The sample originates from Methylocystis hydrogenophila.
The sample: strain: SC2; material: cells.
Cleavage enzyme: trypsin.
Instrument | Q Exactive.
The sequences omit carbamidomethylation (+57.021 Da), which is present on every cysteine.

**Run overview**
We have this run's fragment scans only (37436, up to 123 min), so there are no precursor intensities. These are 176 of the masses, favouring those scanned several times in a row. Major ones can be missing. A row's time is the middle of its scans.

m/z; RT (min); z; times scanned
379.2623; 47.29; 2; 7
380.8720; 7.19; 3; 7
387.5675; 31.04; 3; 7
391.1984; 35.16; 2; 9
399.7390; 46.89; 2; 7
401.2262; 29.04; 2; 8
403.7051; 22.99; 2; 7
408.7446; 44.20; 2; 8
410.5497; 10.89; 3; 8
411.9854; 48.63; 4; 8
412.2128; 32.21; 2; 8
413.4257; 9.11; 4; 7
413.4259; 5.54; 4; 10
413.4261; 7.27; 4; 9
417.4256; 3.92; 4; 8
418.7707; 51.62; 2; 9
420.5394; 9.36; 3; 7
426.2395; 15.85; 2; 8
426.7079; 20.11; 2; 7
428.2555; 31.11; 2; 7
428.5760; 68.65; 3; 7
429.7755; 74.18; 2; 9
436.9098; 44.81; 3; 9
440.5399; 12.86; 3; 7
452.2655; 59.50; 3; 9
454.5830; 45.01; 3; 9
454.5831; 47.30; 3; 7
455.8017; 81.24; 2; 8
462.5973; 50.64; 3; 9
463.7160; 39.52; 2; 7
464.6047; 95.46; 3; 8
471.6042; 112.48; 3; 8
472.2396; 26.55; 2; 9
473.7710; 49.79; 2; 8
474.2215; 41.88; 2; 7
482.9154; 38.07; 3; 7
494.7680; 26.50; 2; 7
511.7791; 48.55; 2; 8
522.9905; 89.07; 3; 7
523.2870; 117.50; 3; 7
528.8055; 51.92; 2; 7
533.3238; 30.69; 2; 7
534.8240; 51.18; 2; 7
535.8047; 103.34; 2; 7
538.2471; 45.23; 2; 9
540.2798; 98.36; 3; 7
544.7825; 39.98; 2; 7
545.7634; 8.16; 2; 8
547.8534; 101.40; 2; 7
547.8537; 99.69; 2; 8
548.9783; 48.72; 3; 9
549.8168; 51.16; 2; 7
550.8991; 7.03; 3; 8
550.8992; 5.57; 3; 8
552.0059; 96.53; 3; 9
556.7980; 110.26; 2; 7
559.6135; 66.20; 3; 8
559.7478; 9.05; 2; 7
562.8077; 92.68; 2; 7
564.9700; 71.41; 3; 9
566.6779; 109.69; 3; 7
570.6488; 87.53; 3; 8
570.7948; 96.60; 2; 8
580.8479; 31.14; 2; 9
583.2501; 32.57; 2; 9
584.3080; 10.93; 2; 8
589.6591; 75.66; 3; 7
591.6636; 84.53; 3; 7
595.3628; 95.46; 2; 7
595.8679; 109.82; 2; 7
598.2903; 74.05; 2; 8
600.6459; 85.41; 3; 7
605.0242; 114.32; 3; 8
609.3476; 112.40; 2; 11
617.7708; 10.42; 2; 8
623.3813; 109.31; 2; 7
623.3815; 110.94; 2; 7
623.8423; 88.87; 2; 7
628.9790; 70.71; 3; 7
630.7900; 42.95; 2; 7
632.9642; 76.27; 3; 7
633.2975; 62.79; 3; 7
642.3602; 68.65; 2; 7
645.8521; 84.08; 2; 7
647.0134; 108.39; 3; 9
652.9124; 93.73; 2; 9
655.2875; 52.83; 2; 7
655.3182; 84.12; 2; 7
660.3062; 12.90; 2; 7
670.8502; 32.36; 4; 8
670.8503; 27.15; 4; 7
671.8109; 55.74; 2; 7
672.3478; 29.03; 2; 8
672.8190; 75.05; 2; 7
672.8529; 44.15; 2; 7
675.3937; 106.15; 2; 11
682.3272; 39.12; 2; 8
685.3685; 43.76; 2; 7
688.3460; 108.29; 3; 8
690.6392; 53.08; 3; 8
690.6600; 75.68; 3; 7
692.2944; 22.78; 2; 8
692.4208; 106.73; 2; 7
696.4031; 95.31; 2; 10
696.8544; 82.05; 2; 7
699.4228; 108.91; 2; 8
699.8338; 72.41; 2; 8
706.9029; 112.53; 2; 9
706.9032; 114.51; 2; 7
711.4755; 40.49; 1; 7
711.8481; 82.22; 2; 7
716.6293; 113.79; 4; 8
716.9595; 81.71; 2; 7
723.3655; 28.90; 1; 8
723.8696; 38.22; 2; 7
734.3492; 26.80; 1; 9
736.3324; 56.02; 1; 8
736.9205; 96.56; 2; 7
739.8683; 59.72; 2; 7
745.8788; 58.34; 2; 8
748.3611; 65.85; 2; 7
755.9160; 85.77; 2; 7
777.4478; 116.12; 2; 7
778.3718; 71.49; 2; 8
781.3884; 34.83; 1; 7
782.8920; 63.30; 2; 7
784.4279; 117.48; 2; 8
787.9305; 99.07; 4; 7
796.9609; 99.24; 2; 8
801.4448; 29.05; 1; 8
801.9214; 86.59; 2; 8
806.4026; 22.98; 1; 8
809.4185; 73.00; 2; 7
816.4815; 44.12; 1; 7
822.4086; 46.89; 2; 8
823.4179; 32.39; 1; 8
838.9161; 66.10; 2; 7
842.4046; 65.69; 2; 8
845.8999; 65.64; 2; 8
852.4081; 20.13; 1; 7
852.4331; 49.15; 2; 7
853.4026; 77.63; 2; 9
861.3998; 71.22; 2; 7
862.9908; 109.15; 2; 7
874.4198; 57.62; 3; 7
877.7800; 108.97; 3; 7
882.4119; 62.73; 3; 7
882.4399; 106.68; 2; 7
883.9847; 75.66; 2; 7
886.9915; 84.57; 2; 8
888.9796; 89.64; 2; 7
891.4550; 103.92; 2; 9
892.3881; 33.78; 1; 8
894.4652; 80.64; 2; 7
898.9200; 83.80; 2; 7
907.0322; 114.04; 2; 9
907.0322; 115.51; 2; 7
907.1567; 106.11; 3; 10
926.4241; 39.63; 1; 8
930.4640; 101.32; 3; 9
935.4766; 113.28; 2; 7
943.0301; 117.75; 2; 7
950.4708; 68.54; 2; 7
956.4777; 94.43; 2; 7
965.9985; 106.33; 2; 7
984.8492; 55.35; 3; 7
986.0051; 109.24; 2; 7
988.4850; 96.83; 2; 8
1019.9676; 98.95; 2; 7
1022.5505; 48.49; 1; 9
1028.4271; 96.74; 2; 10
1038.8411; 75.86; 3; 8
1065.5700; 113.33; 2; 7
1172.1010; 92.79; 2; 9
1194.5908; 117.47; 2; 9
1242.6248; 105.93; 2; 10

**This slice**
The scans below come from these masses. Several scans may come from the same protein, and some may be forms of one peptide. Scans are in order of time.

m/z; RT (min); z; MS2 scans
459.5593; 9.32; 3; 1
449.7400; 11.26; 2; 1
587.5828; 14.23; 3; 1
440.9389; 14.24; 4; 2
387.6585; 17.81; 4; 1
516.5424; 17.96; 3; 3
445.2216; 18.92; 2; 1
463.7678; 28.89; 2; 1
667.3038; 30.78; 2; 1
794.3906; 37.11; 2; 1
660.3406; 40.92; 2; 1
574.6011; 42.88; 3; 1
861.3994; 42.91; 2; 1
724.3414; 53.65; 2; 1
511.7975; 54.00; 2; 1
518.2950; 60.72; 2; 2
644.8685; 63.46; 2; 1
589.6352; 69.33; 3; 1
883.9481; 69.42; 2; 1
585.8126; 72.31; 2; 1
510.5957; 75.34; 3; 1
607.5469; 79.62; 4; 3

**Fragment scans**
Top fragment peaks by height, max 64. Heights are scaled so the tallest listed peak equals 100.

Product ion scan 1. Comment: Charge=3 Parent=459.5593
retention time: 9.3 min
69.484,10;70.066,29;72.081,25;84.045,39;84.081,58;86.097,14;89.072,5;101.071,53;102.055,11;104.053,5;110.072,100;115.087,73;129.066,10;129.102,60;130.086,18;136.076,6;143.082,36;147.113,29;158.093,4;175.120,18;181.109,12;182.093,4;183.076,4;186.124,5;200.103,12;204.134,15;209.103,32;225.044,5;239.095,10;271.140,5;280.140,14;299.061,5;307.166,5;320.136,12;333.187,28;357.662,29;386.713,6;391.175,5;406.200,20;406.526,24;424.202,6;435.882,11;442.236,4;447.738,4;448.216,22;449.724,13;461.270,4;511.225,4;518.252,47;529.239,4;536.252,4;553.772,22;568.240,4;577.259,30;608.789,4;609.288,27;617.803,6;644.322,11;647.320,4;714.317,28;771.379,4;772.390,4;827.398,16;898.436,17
Proposed sequence: AAQAHALHEDASR
ID confidence: 99%
Annotated peaks:
ion	m/z
imm H	110.072
a2	115.087
imm Q	101.071
y9++	518.252
imm E-H2O	84.045
b2	143.082
internal AH	209.103
y5	577.259
y6++	357.662
y6	714.317
y3	333.187
y11-NH3++	609.288
y10++	553.772
y4	448.216
y1	175.120
y8	898.436
y7	827.398
imm L/I	86.097
internal AHA	280.140
y8++	449.724
internal AQ	200.103
internal AH-CO	181.109
imm E	102.055
y12+++	435.882
y12-H2O++	644.322
y11++	617.803
b3	271.140
y11-H2O++	608.789
y1-NH3	158.093

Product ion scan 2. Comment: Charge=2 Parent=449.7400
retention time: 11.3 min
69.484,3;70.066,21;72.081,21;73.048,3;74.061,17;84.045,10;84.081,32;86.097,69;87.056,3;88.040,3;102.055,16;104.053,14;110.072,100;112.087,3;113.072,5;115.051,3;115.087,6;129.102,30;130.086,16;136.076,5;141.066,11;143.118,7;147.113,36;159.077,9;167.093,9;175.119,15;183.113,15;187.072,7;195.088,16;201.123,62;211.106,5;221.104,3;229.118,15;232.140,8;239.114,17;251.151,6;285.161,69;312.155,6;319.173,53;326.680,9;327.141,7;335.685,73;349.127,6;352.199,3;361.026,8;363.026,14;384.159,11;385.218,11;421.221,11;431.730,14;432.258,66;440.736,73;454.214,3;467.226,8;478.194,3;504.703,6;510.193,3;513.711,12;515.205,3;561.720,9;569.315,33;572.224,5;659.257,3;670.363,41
Proposed sequence: EVTHISGR
ID confidence: 99%
Annotated peaks:
ion	m/z
imm H	110.072
y6++	335.685
precursor-H2O++	440.736
imm L/I	86.097
y5++	285.161
y4	432.258
a2	201.123
y3	319.173
y6	670.363
y5	569.315
imm V	72.081
internal TH	239.114
imm T	74.061
a1	102.055
y1	175.119
b2	229.118
y7++	385.218
imm E-H2O	84.045
y6-H2O++	326.680
y2	232.140
b4	467.226
b3-H2O	312.155
internal HI	251.151
b2-H2O	211.106
internal TH-H2O	221.104
internal THI	352.199
imm R-NH3	112.087

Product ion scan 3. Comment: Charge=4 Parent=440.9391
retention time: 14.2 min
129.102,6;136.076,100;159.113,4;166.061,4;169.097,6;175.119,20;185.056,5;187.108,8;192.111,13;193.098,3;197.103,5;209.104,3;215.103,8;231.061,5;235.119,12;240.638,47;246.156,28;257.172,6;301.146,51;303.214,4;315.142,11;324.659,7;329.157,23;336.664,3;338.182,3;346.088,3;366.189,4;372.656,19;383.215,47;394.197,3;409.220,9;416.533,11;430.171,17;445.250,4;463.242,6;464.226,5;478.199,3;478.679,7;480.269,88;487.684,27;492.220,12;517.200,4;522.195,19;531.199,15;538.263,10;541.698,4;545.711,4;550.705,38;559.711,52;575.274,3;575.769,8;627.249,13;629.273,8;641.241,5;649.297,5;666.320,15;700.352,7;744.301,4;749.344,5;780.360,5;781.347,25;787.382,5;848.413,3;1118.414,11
Proposed sequence: GRDYHDDDSGYPHAR
ID confidence: 99%
Annotated peaks:
ion	m/z
imm Y	136.076
y4	480.269
b10++	559.711
y4++	240.638
y3	383.215
b10-H2O++	550.705
y2	246.156
b8++	487.684
b3	329.157
y1	175.119
b9-H2O++	522.195
b6++	372.656
b7++	430.171
b9++	531.199
y3++	192.111
b4	492.220
internal PH	235.119
b5++	315.142
b10	1118.414
b5	629.273
y6	700.352
b8-H2O++	478.679
y4-NH3	463.242
internal DD	231.061
b2-NH3	197.103
y7	787.382
a4	464.226
b11++	641.241
y3-NH3	366.189
b6	744.301
internal HA	209.104
y7++	394.197
internal DDD	346.088
y12+++	478.199

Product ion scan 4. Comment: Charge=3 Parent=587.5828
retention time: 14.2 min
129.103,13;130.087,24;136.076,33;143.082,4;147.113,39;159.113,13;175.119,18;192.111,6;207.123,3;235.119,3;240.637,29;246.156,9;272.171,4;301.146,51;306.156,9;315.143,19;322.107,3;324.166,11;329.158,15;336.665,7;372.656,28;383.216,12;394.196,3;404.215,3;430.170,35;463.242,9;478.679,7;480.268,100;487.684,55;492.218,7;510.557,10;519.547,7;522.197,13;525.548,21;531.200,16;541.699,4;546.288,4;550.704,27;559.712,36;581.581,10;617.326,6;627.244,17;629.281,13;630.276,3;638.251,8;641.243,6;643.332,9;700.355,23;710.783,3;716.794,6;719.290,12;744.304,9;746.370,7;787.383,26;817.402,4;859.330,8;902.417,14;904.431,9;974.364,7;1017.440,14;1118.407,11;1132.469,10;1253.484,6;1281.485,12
Same neutral mass as scan 3, in a different charge state and at about the same time. The peaks in common include that scan's y2, y3, y3++, y4, y4++, y6, y7 and y7++.
Proposed sequence: GRDYHDDDSGYPHAR
ID confidence: 99%
Annotated peaks:
ion	m/z
y4	480.268
b8++	487.684
b10++	559.712
b7++	430.170
imm Y	136.076
y4++	240.637
b6++	372.656
b10-H2O++	550.704
y7	787.383
y6	700.355
b5++	315.143
y1	175.119
b9++	531.200
b3	329.158
y8	902.417
y9	1017.440
b9-H2O++	522.197
b5	629.281
y3	383.216
b11	1281.485
b10	1118.407
precursor-H2O+++	581.581
y10	1132.469
b6	744.304
internal PHA	306.156
y5	643.332
y4-NH3	463.242
y2	246.156
b7	859.330
b4	492.218
b8	974.364
b8-H2O++	478.679
b11++	641.243
a11	1253.484
y12++	716.794
y3++	192.111
internal PH	235.119
internal PH-CO	207.123
y7++	394.196

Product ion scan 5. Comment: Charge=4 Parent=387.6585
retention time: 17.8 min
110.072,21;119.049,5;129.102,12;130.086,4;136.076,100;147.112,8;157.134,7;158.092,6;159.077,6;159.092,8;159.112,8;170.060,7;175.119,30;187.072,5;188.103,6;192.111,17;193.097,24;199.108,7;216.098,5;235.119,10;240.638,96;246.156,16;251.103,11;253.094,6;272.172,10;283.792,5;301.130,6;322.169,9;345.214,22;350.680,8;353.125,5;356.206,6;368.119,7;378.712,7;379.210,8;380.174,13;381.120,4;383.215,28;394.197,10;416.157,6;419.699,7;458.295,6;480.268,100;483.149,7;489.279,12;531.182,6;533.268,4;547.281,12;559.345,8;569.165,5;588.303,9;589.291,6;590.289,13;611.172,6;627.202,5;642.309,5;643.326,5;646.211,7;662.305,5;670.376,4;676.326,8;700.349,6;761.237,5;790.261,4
Compared with scan 4, this peptide measures about 213.12 Da lighter. The peaks in common include that scan's y2, y3, y3++, y4, y4++, y5, y6 and y7++. Shifted by that mass, divided by the ion's charge: scan 4's b5 to 416.157 (b3 here), b6 to 531.182 (b4 here), b7 to 646.211 (b5 here), b8 to 761.237 (b6 here), b8++ to 381.120 (b6++ here).
Proposed sequence: DYHDDDSGYPHAR
ID confidence: 99%
Annotated peaks:
ion	m/z
imm Y	136.076
y4	480.268
y4++	240.638
y1	175.119
y3	383.215
imm H	110.072
y3++	192.111
y2	246.156
a2	251.103
y7++	394.197
internal PH	235.119
y5++	322.169
y6++	350.680
internal HDDD	483.149
b5	646.211
internal HDD	368.119
b3	416.157
y1-NH3	158.092
internal HD	253.094
internal YH	301.130
b4	531.182
y6	700.349
y5	643.326
b6	761.237
b6++	381.120

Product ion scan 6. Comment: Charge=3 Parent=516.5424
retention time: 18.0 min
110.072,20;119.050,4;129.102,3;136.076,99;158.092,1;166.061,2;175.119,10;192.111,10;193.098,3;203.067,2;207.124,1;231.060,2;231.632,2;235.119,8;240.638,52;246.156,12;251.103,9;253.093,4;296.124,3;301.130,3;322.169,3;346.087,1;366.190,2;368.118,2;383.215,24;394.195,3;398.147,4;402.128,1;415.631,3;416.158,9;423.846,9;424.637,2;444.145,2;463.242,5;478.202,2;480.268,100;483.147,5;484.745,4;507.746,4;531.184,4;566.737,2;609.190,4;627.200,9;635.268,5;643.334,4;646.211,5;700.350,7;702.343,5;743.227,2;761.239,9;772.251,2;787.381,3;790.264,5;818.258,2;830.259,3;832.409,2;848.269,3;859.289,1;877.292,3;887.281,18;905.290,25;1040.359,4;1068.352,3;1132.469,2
Same neutral mass as scan 5, at another charge and at about the same time. Recurring here: that scan's y3, y3++, y4, y4++, y5, y5++, y6 and y7++.
Proposed sequence: DYHDDDSGYPHAR
ID confidence: 99%
Annotated peaks:
ion	m/z
y4	480.268
imm Y	136.076
y4++	240.638
b8	905.290
y3	383.215
imm H	110.072
b8-H2O	887.281
y2	246.156
y1	175.119
y3++	192.111
b6	761.239
a2	251.103
y11+++	423.846
b3	416.158
internal PH	235.119
y6	700.350
y11++	635.268
y4-NH3	463.242
internal HDDD	483.147
b5	646.211
b4	531.184
b3-H2O	398.147
internal HD	253.093
a9	1040.359
y5	643.334
b9	1068.352
y5++	322.169
y7++	394.195
b7-H2O++	415.631
y7	787.381
a8	877.292
b7	848.269
internal YH	301.130
b7-H2O	830.259
y3-NH3	366.190
internal HDD	368.118
internal DD	231.060
b6-H2O	743.227
y10++	566.737
b8-H2O++	444.145
y10	1132.469
y12+++	478.202
internal DS	203.067
b7++	424.637
internal DDD	346.087
internal PH-CO	207.124
y1-NH3	158.092

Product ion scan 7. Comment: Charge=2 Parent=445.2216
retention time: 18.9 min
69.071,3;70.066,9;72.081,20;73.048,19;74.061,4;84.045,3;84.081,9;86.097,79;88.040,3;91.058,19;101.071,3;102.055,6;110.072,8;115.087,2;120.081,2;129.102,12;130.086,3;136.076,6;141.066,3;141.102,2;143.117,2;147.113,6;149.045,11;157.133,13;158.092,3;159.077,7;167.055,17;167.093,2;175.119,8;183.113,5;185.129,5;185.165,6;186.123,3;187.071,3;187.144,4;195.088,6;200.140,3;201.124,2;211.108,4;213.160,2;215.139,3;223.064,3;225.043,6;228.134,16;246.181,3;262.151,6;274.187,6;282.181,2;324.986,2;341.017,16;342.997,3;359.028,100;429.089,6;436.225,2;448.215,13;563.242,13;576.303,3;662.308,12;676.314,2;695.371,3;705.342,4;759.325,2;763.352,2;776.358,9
Proposed sequence: INVDGESR
ID confidence: 99%
Annotated peaks:
ion	m/z
imm L/I	86.097
imm V	72.081
b2	228.134
y4	448.215
y5	563.242
y6	662.308
y7	776.358
y1	175.119
y2	262.151
imm E	102.055
b2-NH3	211.108
imm E-H2O	84.045
y1-NH3	158.092
imm D	88.040
a2	200.140
y7-NH3	759.325

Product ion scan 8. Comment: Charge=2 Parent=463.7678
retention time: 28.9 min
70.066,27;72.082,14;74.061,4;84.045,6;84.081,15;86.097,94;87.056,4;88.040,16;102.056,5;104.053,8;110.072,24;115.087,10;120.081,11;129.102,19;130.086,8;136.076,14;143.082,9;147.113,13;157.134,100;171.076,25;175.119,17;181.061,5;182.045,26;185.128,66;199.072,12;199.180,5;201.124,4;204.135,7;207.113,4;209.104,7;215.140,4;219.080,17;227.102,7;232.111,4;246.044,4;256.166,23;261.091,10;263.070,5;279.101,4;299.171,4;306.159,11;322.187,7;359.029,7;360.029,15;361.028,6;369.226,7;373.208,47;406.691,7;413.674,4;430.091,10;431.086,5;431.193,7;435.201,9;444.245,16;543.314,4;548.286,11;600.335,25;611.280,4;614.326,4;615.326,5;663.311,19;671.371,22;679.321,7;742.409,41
Proposed sequence: ALAAGVAPEK
ID confidence: 99%
Annotated peaks:
ion	m/z
a2	157.134
imm L/I	86.097
b2	185.128
y3	373.208
y8	742.409
imm P	70.066
y6	600.335
b3	256.166
y7	671.371
y1-H2O	129.102
y4	444.245
imm K-NH3	84.081
imm V	72.082
y1	147.113
internal AA-CO	115.087
internal AA	143.082
y1-NH3	130.086
internal PE	227.102
imm E-H2O	84.045
imm E	102.056
y5	543.314
internal AAGV	299.171

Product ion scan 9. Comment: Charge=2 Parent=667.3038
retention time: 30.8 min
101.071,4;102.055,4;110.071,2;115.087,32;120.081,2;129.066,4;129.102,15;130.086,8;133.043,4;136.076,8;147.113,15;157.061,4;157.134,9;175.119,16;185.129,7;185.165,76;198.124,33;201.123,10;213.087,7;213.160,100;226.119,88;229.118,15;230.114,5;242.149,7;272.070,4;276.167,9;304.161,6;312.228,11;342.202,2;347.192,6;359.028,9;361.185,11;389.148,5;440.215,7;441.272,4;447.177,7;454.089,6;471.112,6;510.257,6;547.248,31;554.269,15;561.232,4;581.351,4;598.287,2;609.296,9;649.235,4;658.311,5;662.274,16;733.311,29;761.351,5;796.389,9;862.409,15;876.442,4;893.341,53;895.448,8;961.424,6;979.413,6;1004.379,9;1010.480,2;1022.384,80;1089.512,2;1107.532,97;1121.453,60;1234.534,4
Proposed sequence: VLVECADGEGER
ID confidence: 99%
Annotated peaks:
ion	m/z
b2	213.160
y9	1022.384
a2	185.165
y10	1121.453
y8	893.341
y5	547.248
y7	733.311
y6	662.274
y1	175.119
internal VE	229.118
y3	361.185
b3	312.228
internal VE-CO	201.123
y9-H2O	1004.379
y8++	447.177
y2	304.161
internal VEC	389.148
imm C(cam)	133.043
y11	1234.534
y10++	561.232
imm E	102.055
b4	441.272
internal LVE	342.202

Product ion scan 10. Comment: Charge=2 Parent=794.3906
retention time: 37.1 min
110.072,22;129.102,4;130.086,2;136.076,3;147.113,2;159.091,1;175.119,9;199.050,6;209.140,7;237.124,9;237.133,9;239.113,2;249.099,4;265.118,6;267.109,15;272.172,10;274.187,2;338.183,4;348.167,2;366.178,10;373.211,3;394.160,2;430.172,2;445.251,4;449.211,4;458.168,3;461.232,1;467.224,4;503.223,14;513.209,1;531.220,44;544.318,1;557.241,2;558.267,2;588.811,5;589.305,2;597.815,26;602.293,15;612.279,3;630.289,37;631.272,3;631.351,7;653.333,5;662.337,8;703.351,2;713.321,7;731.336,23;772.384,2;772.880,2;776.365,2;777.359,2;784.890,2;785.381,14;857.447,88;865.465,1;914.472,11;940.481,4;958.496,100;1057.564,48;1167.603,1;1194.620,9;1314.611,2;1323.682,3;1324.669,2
Proposed sequence: TYEHVTPESVGNVR
ID confidence: 99%
Annotated peaks:
ion	m/z
y9	958.496
y8	857.447
y10	1057.564
b4	531.220
b5	630.289
y11++	597.815
b6	731.336
imm H	110.072
internal EH	267.109
a5	602.293
a4	503.223
precursor-H2O++	785.381
internal EHV	366.178
a2	237.124
y11	1194.620
internal HV	237.133
y1	175.119
y12++	662.337
y6	631.351
b6-H2O	713.321
internal HV-CO	209.140
b2	265.118
y11-H2O++	588.811
y12-H2O++	653.333
internal EH-H2O	249.099
y9-H2O	940.481
internal HVT	338.183
internal EHVT	467.224
y4	445.251
b5-H2O	612.279
imm Y	136.076
internal EH-CO	239.113
b3	394.160
internal YEH	430.172
y2	274.187
y11-NH3++	589.305
internal EHV-H2O	348.167
b4-H2O	513.209
y5	544.318

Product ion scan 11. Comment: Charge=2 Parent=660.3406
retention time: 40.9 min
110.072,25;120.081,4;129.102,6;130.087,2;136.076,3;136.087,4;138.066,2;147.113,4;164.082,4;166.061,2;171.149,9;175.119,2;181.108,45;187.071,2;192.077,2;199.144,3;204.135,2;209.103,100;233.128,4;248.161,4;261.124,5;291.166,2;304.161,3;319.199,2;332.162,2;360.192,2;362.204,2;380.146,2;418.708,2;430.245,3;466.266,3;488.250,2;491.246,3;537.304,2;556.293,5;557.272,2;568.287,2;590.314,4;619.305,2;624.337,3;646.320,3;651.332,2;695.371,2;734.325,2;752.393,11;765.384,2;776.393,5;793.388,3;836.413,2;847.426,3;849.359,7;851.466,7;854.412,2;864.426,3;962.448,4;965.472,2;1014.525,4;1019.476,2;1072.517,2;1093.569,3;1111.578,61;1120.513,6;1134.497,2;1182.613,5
Proposed sequence: HAPYVGASAFATK
ID confidence: 99%
Annotated peaks:
ion	m/z
b2	209.103
y11	1111.578
a2	181.108
imm H	110.072
y8	752.393
y9	851.466
y1-H2O	129.102
y12	1182.613
internal PY	261.124
y11++	556.293
y2	248.161
y10	1014.525
y1	147.113
internal PY-CO	233.128
imm F	120.081
y4	466.266
y6	624.337
y6-NH3++	304.161
y11-H2O	1093.569
imm Y	136.076
y5	537.304
b9	854.412
y1-NH3	130.087
y3	319.199
internal PYVGA	488.250
internal PYV	360.192
b9-H2O++	418.708
precursor-H2O++	651.332
b11	1072.517
b5	568.287
internal APY	332.162
y7	695.371
b9-H2O	836.413

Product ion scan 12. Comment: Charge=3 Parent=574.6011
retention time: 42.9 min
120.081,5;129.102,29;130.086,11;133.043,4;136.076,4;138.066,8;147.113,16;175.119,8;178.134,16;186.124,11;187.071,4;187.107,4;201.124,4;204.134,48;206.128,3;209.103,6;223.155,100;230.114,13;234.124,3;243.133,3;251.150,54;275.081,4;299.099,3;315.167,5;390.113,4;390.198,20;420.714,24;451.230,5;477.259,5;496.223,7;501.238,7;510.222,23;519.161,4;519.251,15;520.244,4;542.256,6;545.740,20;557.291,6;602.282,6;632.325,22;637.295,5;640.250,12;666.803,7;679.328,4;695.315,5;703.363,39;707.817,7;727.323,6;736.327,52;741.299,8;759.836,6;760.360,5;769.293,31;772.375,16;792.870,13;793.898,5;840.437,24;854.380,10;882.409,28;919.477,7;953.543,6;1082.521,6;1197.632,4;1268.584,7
Proposed sequence: HIGGCDELHALEGEGK
ID confidence: 99%
Annotated peaks:
ion	m/z
a2	223.155
b2	251.150
y14++	736.327
y2	204.134
y7	703.363
b7	769.293
y1-H2O	129.102
y8++	420.714
b9++	510.222
y6	632.325
y4	390.198
b10++	545.740
y1	147.113
y15++	792.870
b6	640.250
y1-NH3	130.086
y2-H2O	186.124
a7	741.299
b12++	666.803
y13++	707.817
y14-H2O++	727.323
internal HA	209.103
b11++	602.282
b14++	759.836
y9++	477.259
b13++	695.315
y3-H2O	315.167
internal ELHA	451.230
internal EG	187.071
y2-NH3	187.107
imm C(cam)	133.043
internal GGC	275.081
internal EL	243.133

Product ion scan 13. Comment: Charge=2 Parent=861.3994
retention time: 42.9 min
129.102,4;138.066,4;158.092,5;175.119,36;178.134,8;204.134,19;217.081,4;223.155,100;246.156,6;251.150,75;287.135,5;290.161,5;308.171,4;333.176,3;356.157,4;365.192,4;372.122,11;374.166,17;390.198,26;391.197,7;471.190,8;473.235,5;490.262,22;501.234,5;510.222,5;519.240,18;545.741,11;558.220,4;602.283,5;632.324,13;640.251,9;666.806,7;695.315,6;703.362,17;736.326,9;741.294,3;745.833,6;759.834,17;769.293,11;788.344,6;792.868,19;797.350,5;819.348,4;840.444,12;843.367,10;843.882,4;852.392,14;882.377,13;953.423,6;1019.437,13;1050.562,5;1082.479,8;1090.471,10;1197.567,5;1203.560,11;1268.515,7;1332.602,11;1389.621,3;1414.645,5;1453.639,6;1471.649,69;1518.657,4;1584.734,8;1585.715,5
Same neutral mass as scan 12, at another charge and at about the same time. The peaks in common include that scan's b13++, b14++, y2, y4, y6, y7, y14++ and y15++.
Proposed sequence: HIGGCDELHALEGEGK
ID confidence: 99%
Annotated peaks:
ion	m/z
a2	223.155
b2	251.150
y14	1471.649
y4	390.198
y15++	792.868
y2	204.134
y5	519.240
y7	703.362
b14++	759.834
precursor-H2O++	852.392
y6	632.324
b8	882.377
b9	1019.437
b10++	545.741
b11	1203.560
b7	769.293
b12	1332.602
b10	1090.471
y14++	736.326
b6	640.251
y15	1584.734
b12++	666.806
b15++	788.344
y14-H2O	1453.639
b13++	695.315
b9++	510.222
y11	1197.567
y5-H2O	501.234
b3-H2O	290.161
b11++	602.283
b3	308.171
y1-H2O	129.102
b14	1518.657
b4	365.192
y3	333.176
a7	741.294
b13	1389.621

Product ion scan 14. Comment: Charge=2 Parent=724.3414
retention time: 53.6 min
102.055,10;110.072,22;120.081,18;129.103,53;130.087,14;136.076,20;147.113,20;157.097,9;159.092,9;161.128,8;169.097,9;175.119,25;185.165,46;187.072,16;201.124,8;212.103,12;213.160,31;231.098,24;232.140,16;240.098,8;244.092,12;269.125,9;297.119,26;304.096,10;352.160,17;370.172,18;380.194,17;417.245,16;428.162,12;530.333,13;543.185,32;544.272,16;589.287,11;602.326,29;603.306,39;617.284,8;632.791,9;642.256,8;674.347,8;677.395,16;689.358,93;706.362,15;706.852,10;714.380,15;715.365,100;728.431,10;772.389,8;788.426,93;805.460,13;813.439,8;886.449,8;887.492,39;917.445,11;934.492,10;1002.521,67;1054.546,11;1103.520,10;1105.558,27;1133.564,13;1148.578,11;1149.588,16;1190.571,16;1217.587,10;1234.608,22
Proposed sequence: EGAGMDVVSGGELAR
ID confidence: 90%
Annotated peaks:
ion	m/z
y8	788.426
y7	689.358
y10	1002.521
y9	887.492
b6-H2O	543.185
y6	602.326
b4-H2O	297.119
y1	175.119
b2	187.072
y11	1133.564
internal GGE	244.092
b5-H2O	428.162
internal GMD	304.096
a1	102.055
b7-H2O	642.256
b3-H2O	240.098

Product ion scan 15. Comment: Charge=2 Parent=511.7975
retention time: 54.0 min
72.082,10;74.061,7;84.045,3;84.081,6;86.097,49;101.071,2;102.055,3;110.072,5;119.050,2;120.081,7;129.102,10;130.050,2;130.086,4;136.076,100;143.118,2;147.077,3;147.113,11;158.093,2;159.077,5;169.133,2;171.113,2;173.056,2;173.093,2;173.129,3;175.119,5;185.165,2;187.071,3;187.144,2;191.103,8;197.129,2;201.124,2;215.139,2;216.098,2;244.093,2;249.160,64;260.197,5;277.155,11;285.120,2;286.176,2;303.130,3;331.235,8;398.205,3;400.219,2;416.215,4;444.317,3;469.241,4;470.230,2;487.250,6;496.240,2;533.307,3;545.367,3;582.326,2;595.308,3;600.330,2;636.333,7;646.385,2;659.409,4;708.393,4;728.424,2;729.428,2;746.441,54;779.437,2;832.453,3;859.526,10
Proposed sequence: YLSNTLALK
ID confidence: 99%
Annotated peaks:
ion	m/z
imm Y	136.076
a2	249.160
y7	746.441
imm L/I	86.097
b2	277.155
y1	147.113
y8	859.526
y1-H2O	129.102
y3	331.235
imm T	74.061
imm K-NH3	84.081
y2	260.197
y6	659.409
y1-NH3	130.086
internal LSNT	416.215
internal SNT	303.130
internal LS-CO	173.129
y4	444.317
y5	545.367
internal LS	201.124
internal TL-CO	187.144
internal TL-H2O	197.129
internal NT	216.098
internal TL	215.139
internal NTLA	400.219
internal SNT-H2O	285.120
y7-H2O	728.424
internal TLA	286.176

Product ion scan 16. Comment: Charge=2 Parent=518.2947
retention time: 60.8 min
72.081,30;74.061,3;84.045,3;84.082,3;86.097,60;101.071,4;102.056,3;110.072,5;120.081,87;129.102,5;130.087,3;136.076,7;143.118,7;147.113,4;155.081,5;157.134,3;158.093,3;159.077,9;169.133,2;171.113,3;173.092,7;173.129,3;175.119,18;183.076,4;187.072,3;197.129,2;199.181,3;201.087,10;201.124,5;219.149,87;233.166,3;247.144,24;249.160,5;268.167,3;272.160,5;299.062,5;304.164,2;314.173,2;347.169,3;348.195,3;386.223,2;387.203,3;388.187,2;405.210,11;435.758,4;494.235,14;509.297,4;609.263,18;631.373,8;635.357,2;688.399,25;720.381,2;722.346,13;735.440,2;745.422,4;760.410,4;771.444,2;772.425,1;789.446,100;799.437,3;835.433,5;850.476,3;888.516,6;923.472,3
Proposed sequence: FVTGLITER
ID confidence: 99%
Annotated peaks:
ion	m/z
y7	789.446
imm F	120.081
a2	219.149
imm L/I	86.097
imm V	72.081
y6	688.399
b2	247.144
y1	175.119
b4	405.210
internal TG	159.077
internal GL-CO	143.118
y8	888.516
internal TGL	272.160
internal VT	201.124
y8-H2O++	435.758
imm E	102.056
internal GL	171.113
internal VT-CO	173.129
b3	348.195
imm E-H2O	84.045
y1-NH3	158.093
b4-H2O	387.203
imm T	74.061
y3-NH3	388.187
y2	304.164
y7-H2O	771.444
y7-H2O++	386.223
y7-NH3	772.425

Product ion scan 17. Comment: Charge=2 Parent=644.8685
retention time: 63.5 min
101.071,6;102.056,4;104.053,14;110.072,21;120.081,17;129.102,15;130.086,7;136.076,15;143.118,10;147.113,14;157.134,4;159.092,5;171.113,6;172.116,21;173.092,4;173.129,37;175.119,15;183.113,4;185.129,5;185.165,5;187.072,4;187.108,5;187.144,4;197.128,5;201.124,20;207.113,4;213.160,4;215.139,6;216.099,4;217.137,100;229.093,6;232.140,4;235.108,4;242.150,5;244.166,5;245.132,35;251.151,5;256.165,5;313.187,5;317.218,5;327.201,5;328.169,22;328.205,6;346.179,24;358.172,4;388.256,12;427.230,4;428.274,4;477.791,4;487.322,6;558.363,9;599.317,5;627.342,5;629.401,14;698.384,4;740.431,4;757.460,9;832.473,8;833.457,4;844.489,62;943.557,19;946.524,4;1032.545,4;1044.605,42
Proposed sequence: MITVSQAAVAAVK
ID confidence: 99%
Annotated peaks:
ion	m/z
a2	217.137
y9	844.489
y11	1044.605
internal TV-CO	173.129
b2	245.132
b3	346.179
b3-H2O	328.169
internal TV	201.124
y10	943.557
y1-H2O	129.102
imm M	104.053
y1	147.113
y7	629.401
y4	388.256
internal AV-CO	143.118
y8	757.460
y6	558.363
y1-NH3	130.086
internal IT	215.139
y5	487.322
internal AV	171.113
imm Q	101.071
internal AAV	242.150
y3	317.218
internal VS	187.108
internal IT-H2O	197.128
internal AAVA	313.187
y8-NH3	740.431
internal IT-CO	187.144
internal SQAA	358.172
internal SQ	216.099
internal TV-H2O	183.113

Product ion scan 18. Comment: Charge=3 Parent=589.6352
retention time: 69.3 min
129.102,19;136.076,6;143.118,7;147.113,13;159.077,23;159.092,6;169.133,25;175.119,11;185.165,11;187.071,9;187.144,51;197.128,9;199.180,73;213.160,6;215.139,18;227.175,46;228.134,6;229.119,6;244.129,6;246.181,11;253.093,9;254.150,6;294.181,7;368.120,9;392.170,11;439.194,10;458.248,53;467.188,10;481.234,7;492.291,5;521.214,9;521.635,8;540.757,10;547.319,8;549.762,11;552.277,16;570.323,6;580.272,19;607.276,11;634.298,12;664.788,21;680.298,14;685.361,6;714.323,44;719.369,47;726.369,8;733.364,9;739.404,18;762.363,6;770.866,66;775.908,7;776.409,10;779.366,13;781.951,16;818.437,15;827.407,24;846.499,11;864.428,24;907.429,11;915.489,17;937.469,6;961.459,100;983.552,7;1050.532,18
Proposed sequence: ILIVDDHPMVIEGCR
ID confidence: 99%
Annotated peaks:
ion	m/z
y8	961.459
a2	199.180
y13++	770.866
b2	227.175
y12++	714.323
y14++	827.407
internal EG-CO	159.077
y11++	664.788
y5	634.298
internal IV-CO	185.165
y9++	549.762
y3	392.170
y10++	607.276
y1	175.119
y9-H2O++	540.757
internal VDDH	467.188
y6	733.364
internal DH	253.093
y4	521.214
internal DDH	368.120
internal EG	187.071
y8++	481.234
internal IV	213.160

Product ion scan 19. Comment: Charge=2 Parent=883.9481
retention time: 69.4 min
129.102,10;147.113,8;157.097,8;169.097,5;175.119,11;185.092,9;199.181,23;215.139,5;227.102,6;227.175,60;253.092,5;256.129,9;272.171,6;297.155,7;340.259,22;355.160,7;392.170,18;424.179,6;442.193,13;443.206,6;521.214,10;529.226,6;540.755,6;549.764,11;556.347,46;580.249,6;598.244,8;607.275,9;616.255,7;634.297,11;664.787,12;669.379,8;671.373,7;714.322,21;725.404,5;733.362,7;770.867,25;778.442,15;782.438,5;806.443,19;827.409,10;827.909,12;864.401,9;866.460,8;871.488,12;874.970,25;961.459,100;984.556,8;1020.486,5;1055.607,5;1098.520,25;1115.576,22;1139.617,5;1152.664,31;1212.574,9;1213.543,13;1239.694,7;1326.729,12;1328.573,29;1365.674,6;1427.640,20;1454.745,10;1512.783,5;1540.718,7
Same neutral mass as scan 18, at another charge and at about the same time. The peaks in common include scan 18's y6, y8, y9++, y10++, y11++, y12++, y13++ and y14++.
Proposed sequence: ILIVDDHPMVIEGCR
ID confidence: 99%
Annotated peaks:
ion	m/z
y8	961.459
b2	227.175
y11	1328.573
y13++	770.867
y9	1098.520
a2	199.181
b3	340.259
y12++	714.322
y12	1427.640
b7	806.443
y3	392.170
a7	778.442
y10	1213.543
y11++	664.787
y14++ 13C	827.909
y5	634.297
y9++	549.764
y1	175.119
y4	521.214
y14++	827.409
y10++	607.275
y7	864.401
b6	669.379
y13	1540.718
y6	733.362
y9-H2O++	540.755
internal DH	253.092

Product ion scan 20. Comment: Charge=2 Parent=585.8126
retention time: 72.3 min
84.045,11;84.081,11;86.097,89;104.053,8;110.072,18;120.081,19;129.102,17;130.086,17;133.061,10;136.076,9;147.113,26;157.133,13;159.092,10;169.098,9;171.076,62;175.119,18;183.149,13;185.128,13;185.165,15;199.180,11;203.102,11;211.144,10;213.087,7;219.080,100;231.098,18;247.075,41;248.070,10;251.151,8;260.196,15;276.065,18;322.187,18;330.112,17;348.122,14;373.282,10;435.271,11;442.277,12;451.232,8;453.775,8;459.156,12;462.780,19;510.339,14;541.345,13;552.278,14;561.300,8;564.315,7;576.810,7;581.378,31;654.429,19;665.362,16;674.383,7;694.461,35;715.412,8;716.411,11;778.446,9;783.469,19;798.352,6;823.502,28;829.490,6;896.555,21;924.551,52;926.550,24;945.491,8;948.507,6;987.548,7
Proposed sequence: DMTEIAHILK
ID confidence: 99%
Annotated peaks:
ion	m/z
a2	219.080
imm L/I	86.097
y8	924.551
b2	247.075
y6	694.461
y5	581.378
y7	823.502
y1	147.113
y8++	462.780
internal IAH	322.187
internal TE	231.098
imm H	110.072
b3-H2O	330.112
y1-H2O	129.102
y1-NH3	130.086
y2	260.196
y4	510.339
b3	348.122
internal IA-CO	157.133
internal IA	185.128
b4-H2O	459.156
imm K-NH3	84.081
internal IAHI	435.271
imm E-H2O	84.045
internal TE-CO	203.102
y3	373.282
imm M	104.053
internal HI	251.151
y8-H2O++	453.775
internal EIAH	451.232
internal TE-H2O	213.087
precursor-H2O++	576.810
b7	798.352

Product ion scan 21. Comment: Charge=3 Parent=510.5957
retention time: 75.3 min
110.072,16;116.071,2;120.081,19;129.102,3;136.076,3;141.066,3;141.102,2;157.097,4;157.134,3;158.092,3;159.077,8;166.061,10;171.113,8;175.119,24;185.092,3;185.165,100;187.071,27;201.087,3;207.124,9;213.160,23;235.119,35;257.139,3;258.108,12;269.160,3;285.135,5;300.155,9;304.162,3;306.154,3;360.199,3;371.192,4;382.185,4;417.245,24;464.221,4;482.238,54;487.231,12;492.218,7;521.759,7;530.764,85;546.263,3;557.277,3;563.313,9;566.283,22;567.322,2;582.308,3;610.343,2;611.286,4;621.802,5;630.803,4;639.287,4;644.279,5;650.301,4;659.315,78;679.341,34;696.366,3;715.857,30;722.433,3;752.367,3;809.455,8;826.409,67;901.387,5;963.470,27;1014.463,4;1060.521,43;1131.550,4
Proposed sequence: VLGEAPHFFDIER
ID confidence: 99%
Annotated peaks:
ion	m/z
a2	185.165
y8++	530.764
y11++	659.315
y6	826.409
y7++	482.238
y8	1060.521
internal PH	235.119
y5	679.341
y12++	715.857
y7	963.470
internal GE	187.071
y1	175.119
y3	417.245
b2	213.160
y9++	566.283
imm F	120.081
imm H	110.072
internal GEA	258.108
internal LGE	300.155
internal PH-CO	207.124
internal GE-CO	159.077
internal LG	171.113
y8-H2O++	521.759
y10-H2O++	621.802
internal PHFFD	644.279
internal HF	285.135
y10++	630.803
y9	1131.550
internal LGEA	371.192
internal PHF	382.185
internal APH	306.154
y2	304.162
b10++	557.277
internal EA	201.087
internal HF-CO	257.139
y1-NH3	158.092

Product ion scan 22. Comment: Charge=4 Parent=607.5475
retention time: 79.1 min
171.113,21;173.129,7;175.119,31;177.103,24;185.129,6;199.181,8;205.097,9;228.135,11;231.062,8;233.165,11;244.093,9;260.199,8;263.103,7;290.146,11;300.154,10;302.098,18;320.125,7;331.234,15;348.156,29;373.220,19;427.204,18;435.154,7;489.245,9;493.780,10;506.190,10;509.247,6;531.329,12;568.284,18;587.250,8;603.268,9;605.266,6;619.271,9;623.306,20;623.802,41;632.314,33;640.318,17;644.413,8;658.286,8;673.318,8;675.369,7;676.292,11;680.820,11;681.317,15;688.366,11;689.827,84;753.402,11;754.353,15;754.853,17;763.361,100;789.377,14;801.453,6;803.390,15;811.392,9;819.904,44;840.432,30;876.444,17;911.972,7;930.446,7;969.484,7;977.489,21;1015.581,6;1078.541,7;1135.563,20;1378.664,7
Proposed sequence: no confident match

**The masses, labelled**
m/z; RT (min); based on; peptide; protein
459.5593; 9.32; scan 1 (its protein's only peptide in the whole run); AAQAHALHEDASR; Chromosome segregation protein SMC (A0A3G8M2Q4) (rests on one peptide)
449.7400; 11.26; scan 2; EVTHISGR; mtnA
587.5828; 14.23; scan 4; GRDYHDDDSGYPHAR; TetR family transcriptional regulator (A0ABX6EDA6)
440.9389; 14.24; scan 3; GRDYHDDDSGYPHAR; TetR family transcriptional regulator (A0ABX6EDA6)
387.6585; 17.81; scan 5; DYHDDDSGYPHAR; TetR family transcriptional regulator (A0ABX6EDA6)
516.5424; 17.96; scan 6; DYHDDDSGYPHAR; TetR family transcriptional regulator (A0ABX6EDA6)
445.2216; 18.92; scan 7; INVDGESR; Citramalate synthase (A0ABX6EFU2)
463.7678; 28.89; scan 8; ALAAGVAPEK; lysA
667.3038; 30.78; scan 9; VLVECADGEGER; Citramalate synthase (A0ABX6EFU2)
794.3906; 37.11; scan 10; TYEHVTPESVGNVR; Citramalate synthase (A0ABX6EFU2)
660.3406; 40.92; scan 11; HAPYVGASAFATK; Citramalate synthase (A0ABX6EFU2)
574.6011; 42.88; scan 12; HIGGCDELHALEGEGK; grxC
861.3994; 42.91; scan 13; HIGGCDELHALEGEGK; grxC
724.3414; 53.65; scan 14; EGAGMDVVSGGELAR; lysA
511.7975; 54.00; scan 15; YLSNTLALK; DNA-binding response regulator (A0A3G8MBN0)
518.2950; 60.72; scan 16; FVTGLITER; mtnA
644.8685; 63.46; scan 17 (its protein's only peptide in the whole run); MITVSQAAVAAVK; Iron-sulfur cluster assembly accessory protein (A0A3G8M9V1) (rests on one peptide)
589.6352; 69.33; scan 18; ILIVDDHPMVIEGCR; DNA-binding response regulator (A0A3G8MBN0)
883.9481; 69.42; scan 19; ILIVDDHPMVIEGCR; DNA-binding response regulator (A0A3G8MBN0)
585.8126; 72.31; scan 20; DMTEIAHILK; DNA-binding response regulator (A0A3G8MBN0)
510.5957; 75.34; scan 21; VLGEAPHFFDIER; Citramalate synthase (A0ABX6EFU2)
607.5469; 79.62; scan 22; not assigned; -

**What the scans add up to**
- Scans 2 and 16: 2 peptides of Methylthioribose-1-phosphate isomerase (mtnA, A0A3G8M3E7, Methylocystis rosea). These scans cover residues 298-305 and 335-343 of its 367 residues.
- Scans 3, 4, 5 and 6: 2 peptides of TetR family transcriptional regulator (F7D13_00850, A0ABX6EDA6, Methylocystis rosea). These scans cover residues 210-224 of its 225 residues.
- Scans 7, 9, 10, 11 and 21: 5 peptides of Citramalate synthase (F7D13_02475, A0ABX6EFU2, Methylocystis rosea). These scans cover residues 295-307, 321-334, 396-408, 434-441 and 492-503 of its 545 residues.
- Scans 8 and 14: 2 peptides of Diaminopimelate decarboxylase (lysA, A0ABX6EIF3, Methylocystis rosea). These scans cover residues 74-98 of its 422 residues.
- Scans 15, 18, 19 and 20: 3 peptides of DNA-binding response regulator (EHO51_16485, A0A3G8MBN0, Methylocystis rosea). These scans cover residues 3-17, 122-130 and 162-171 of its 210 residues.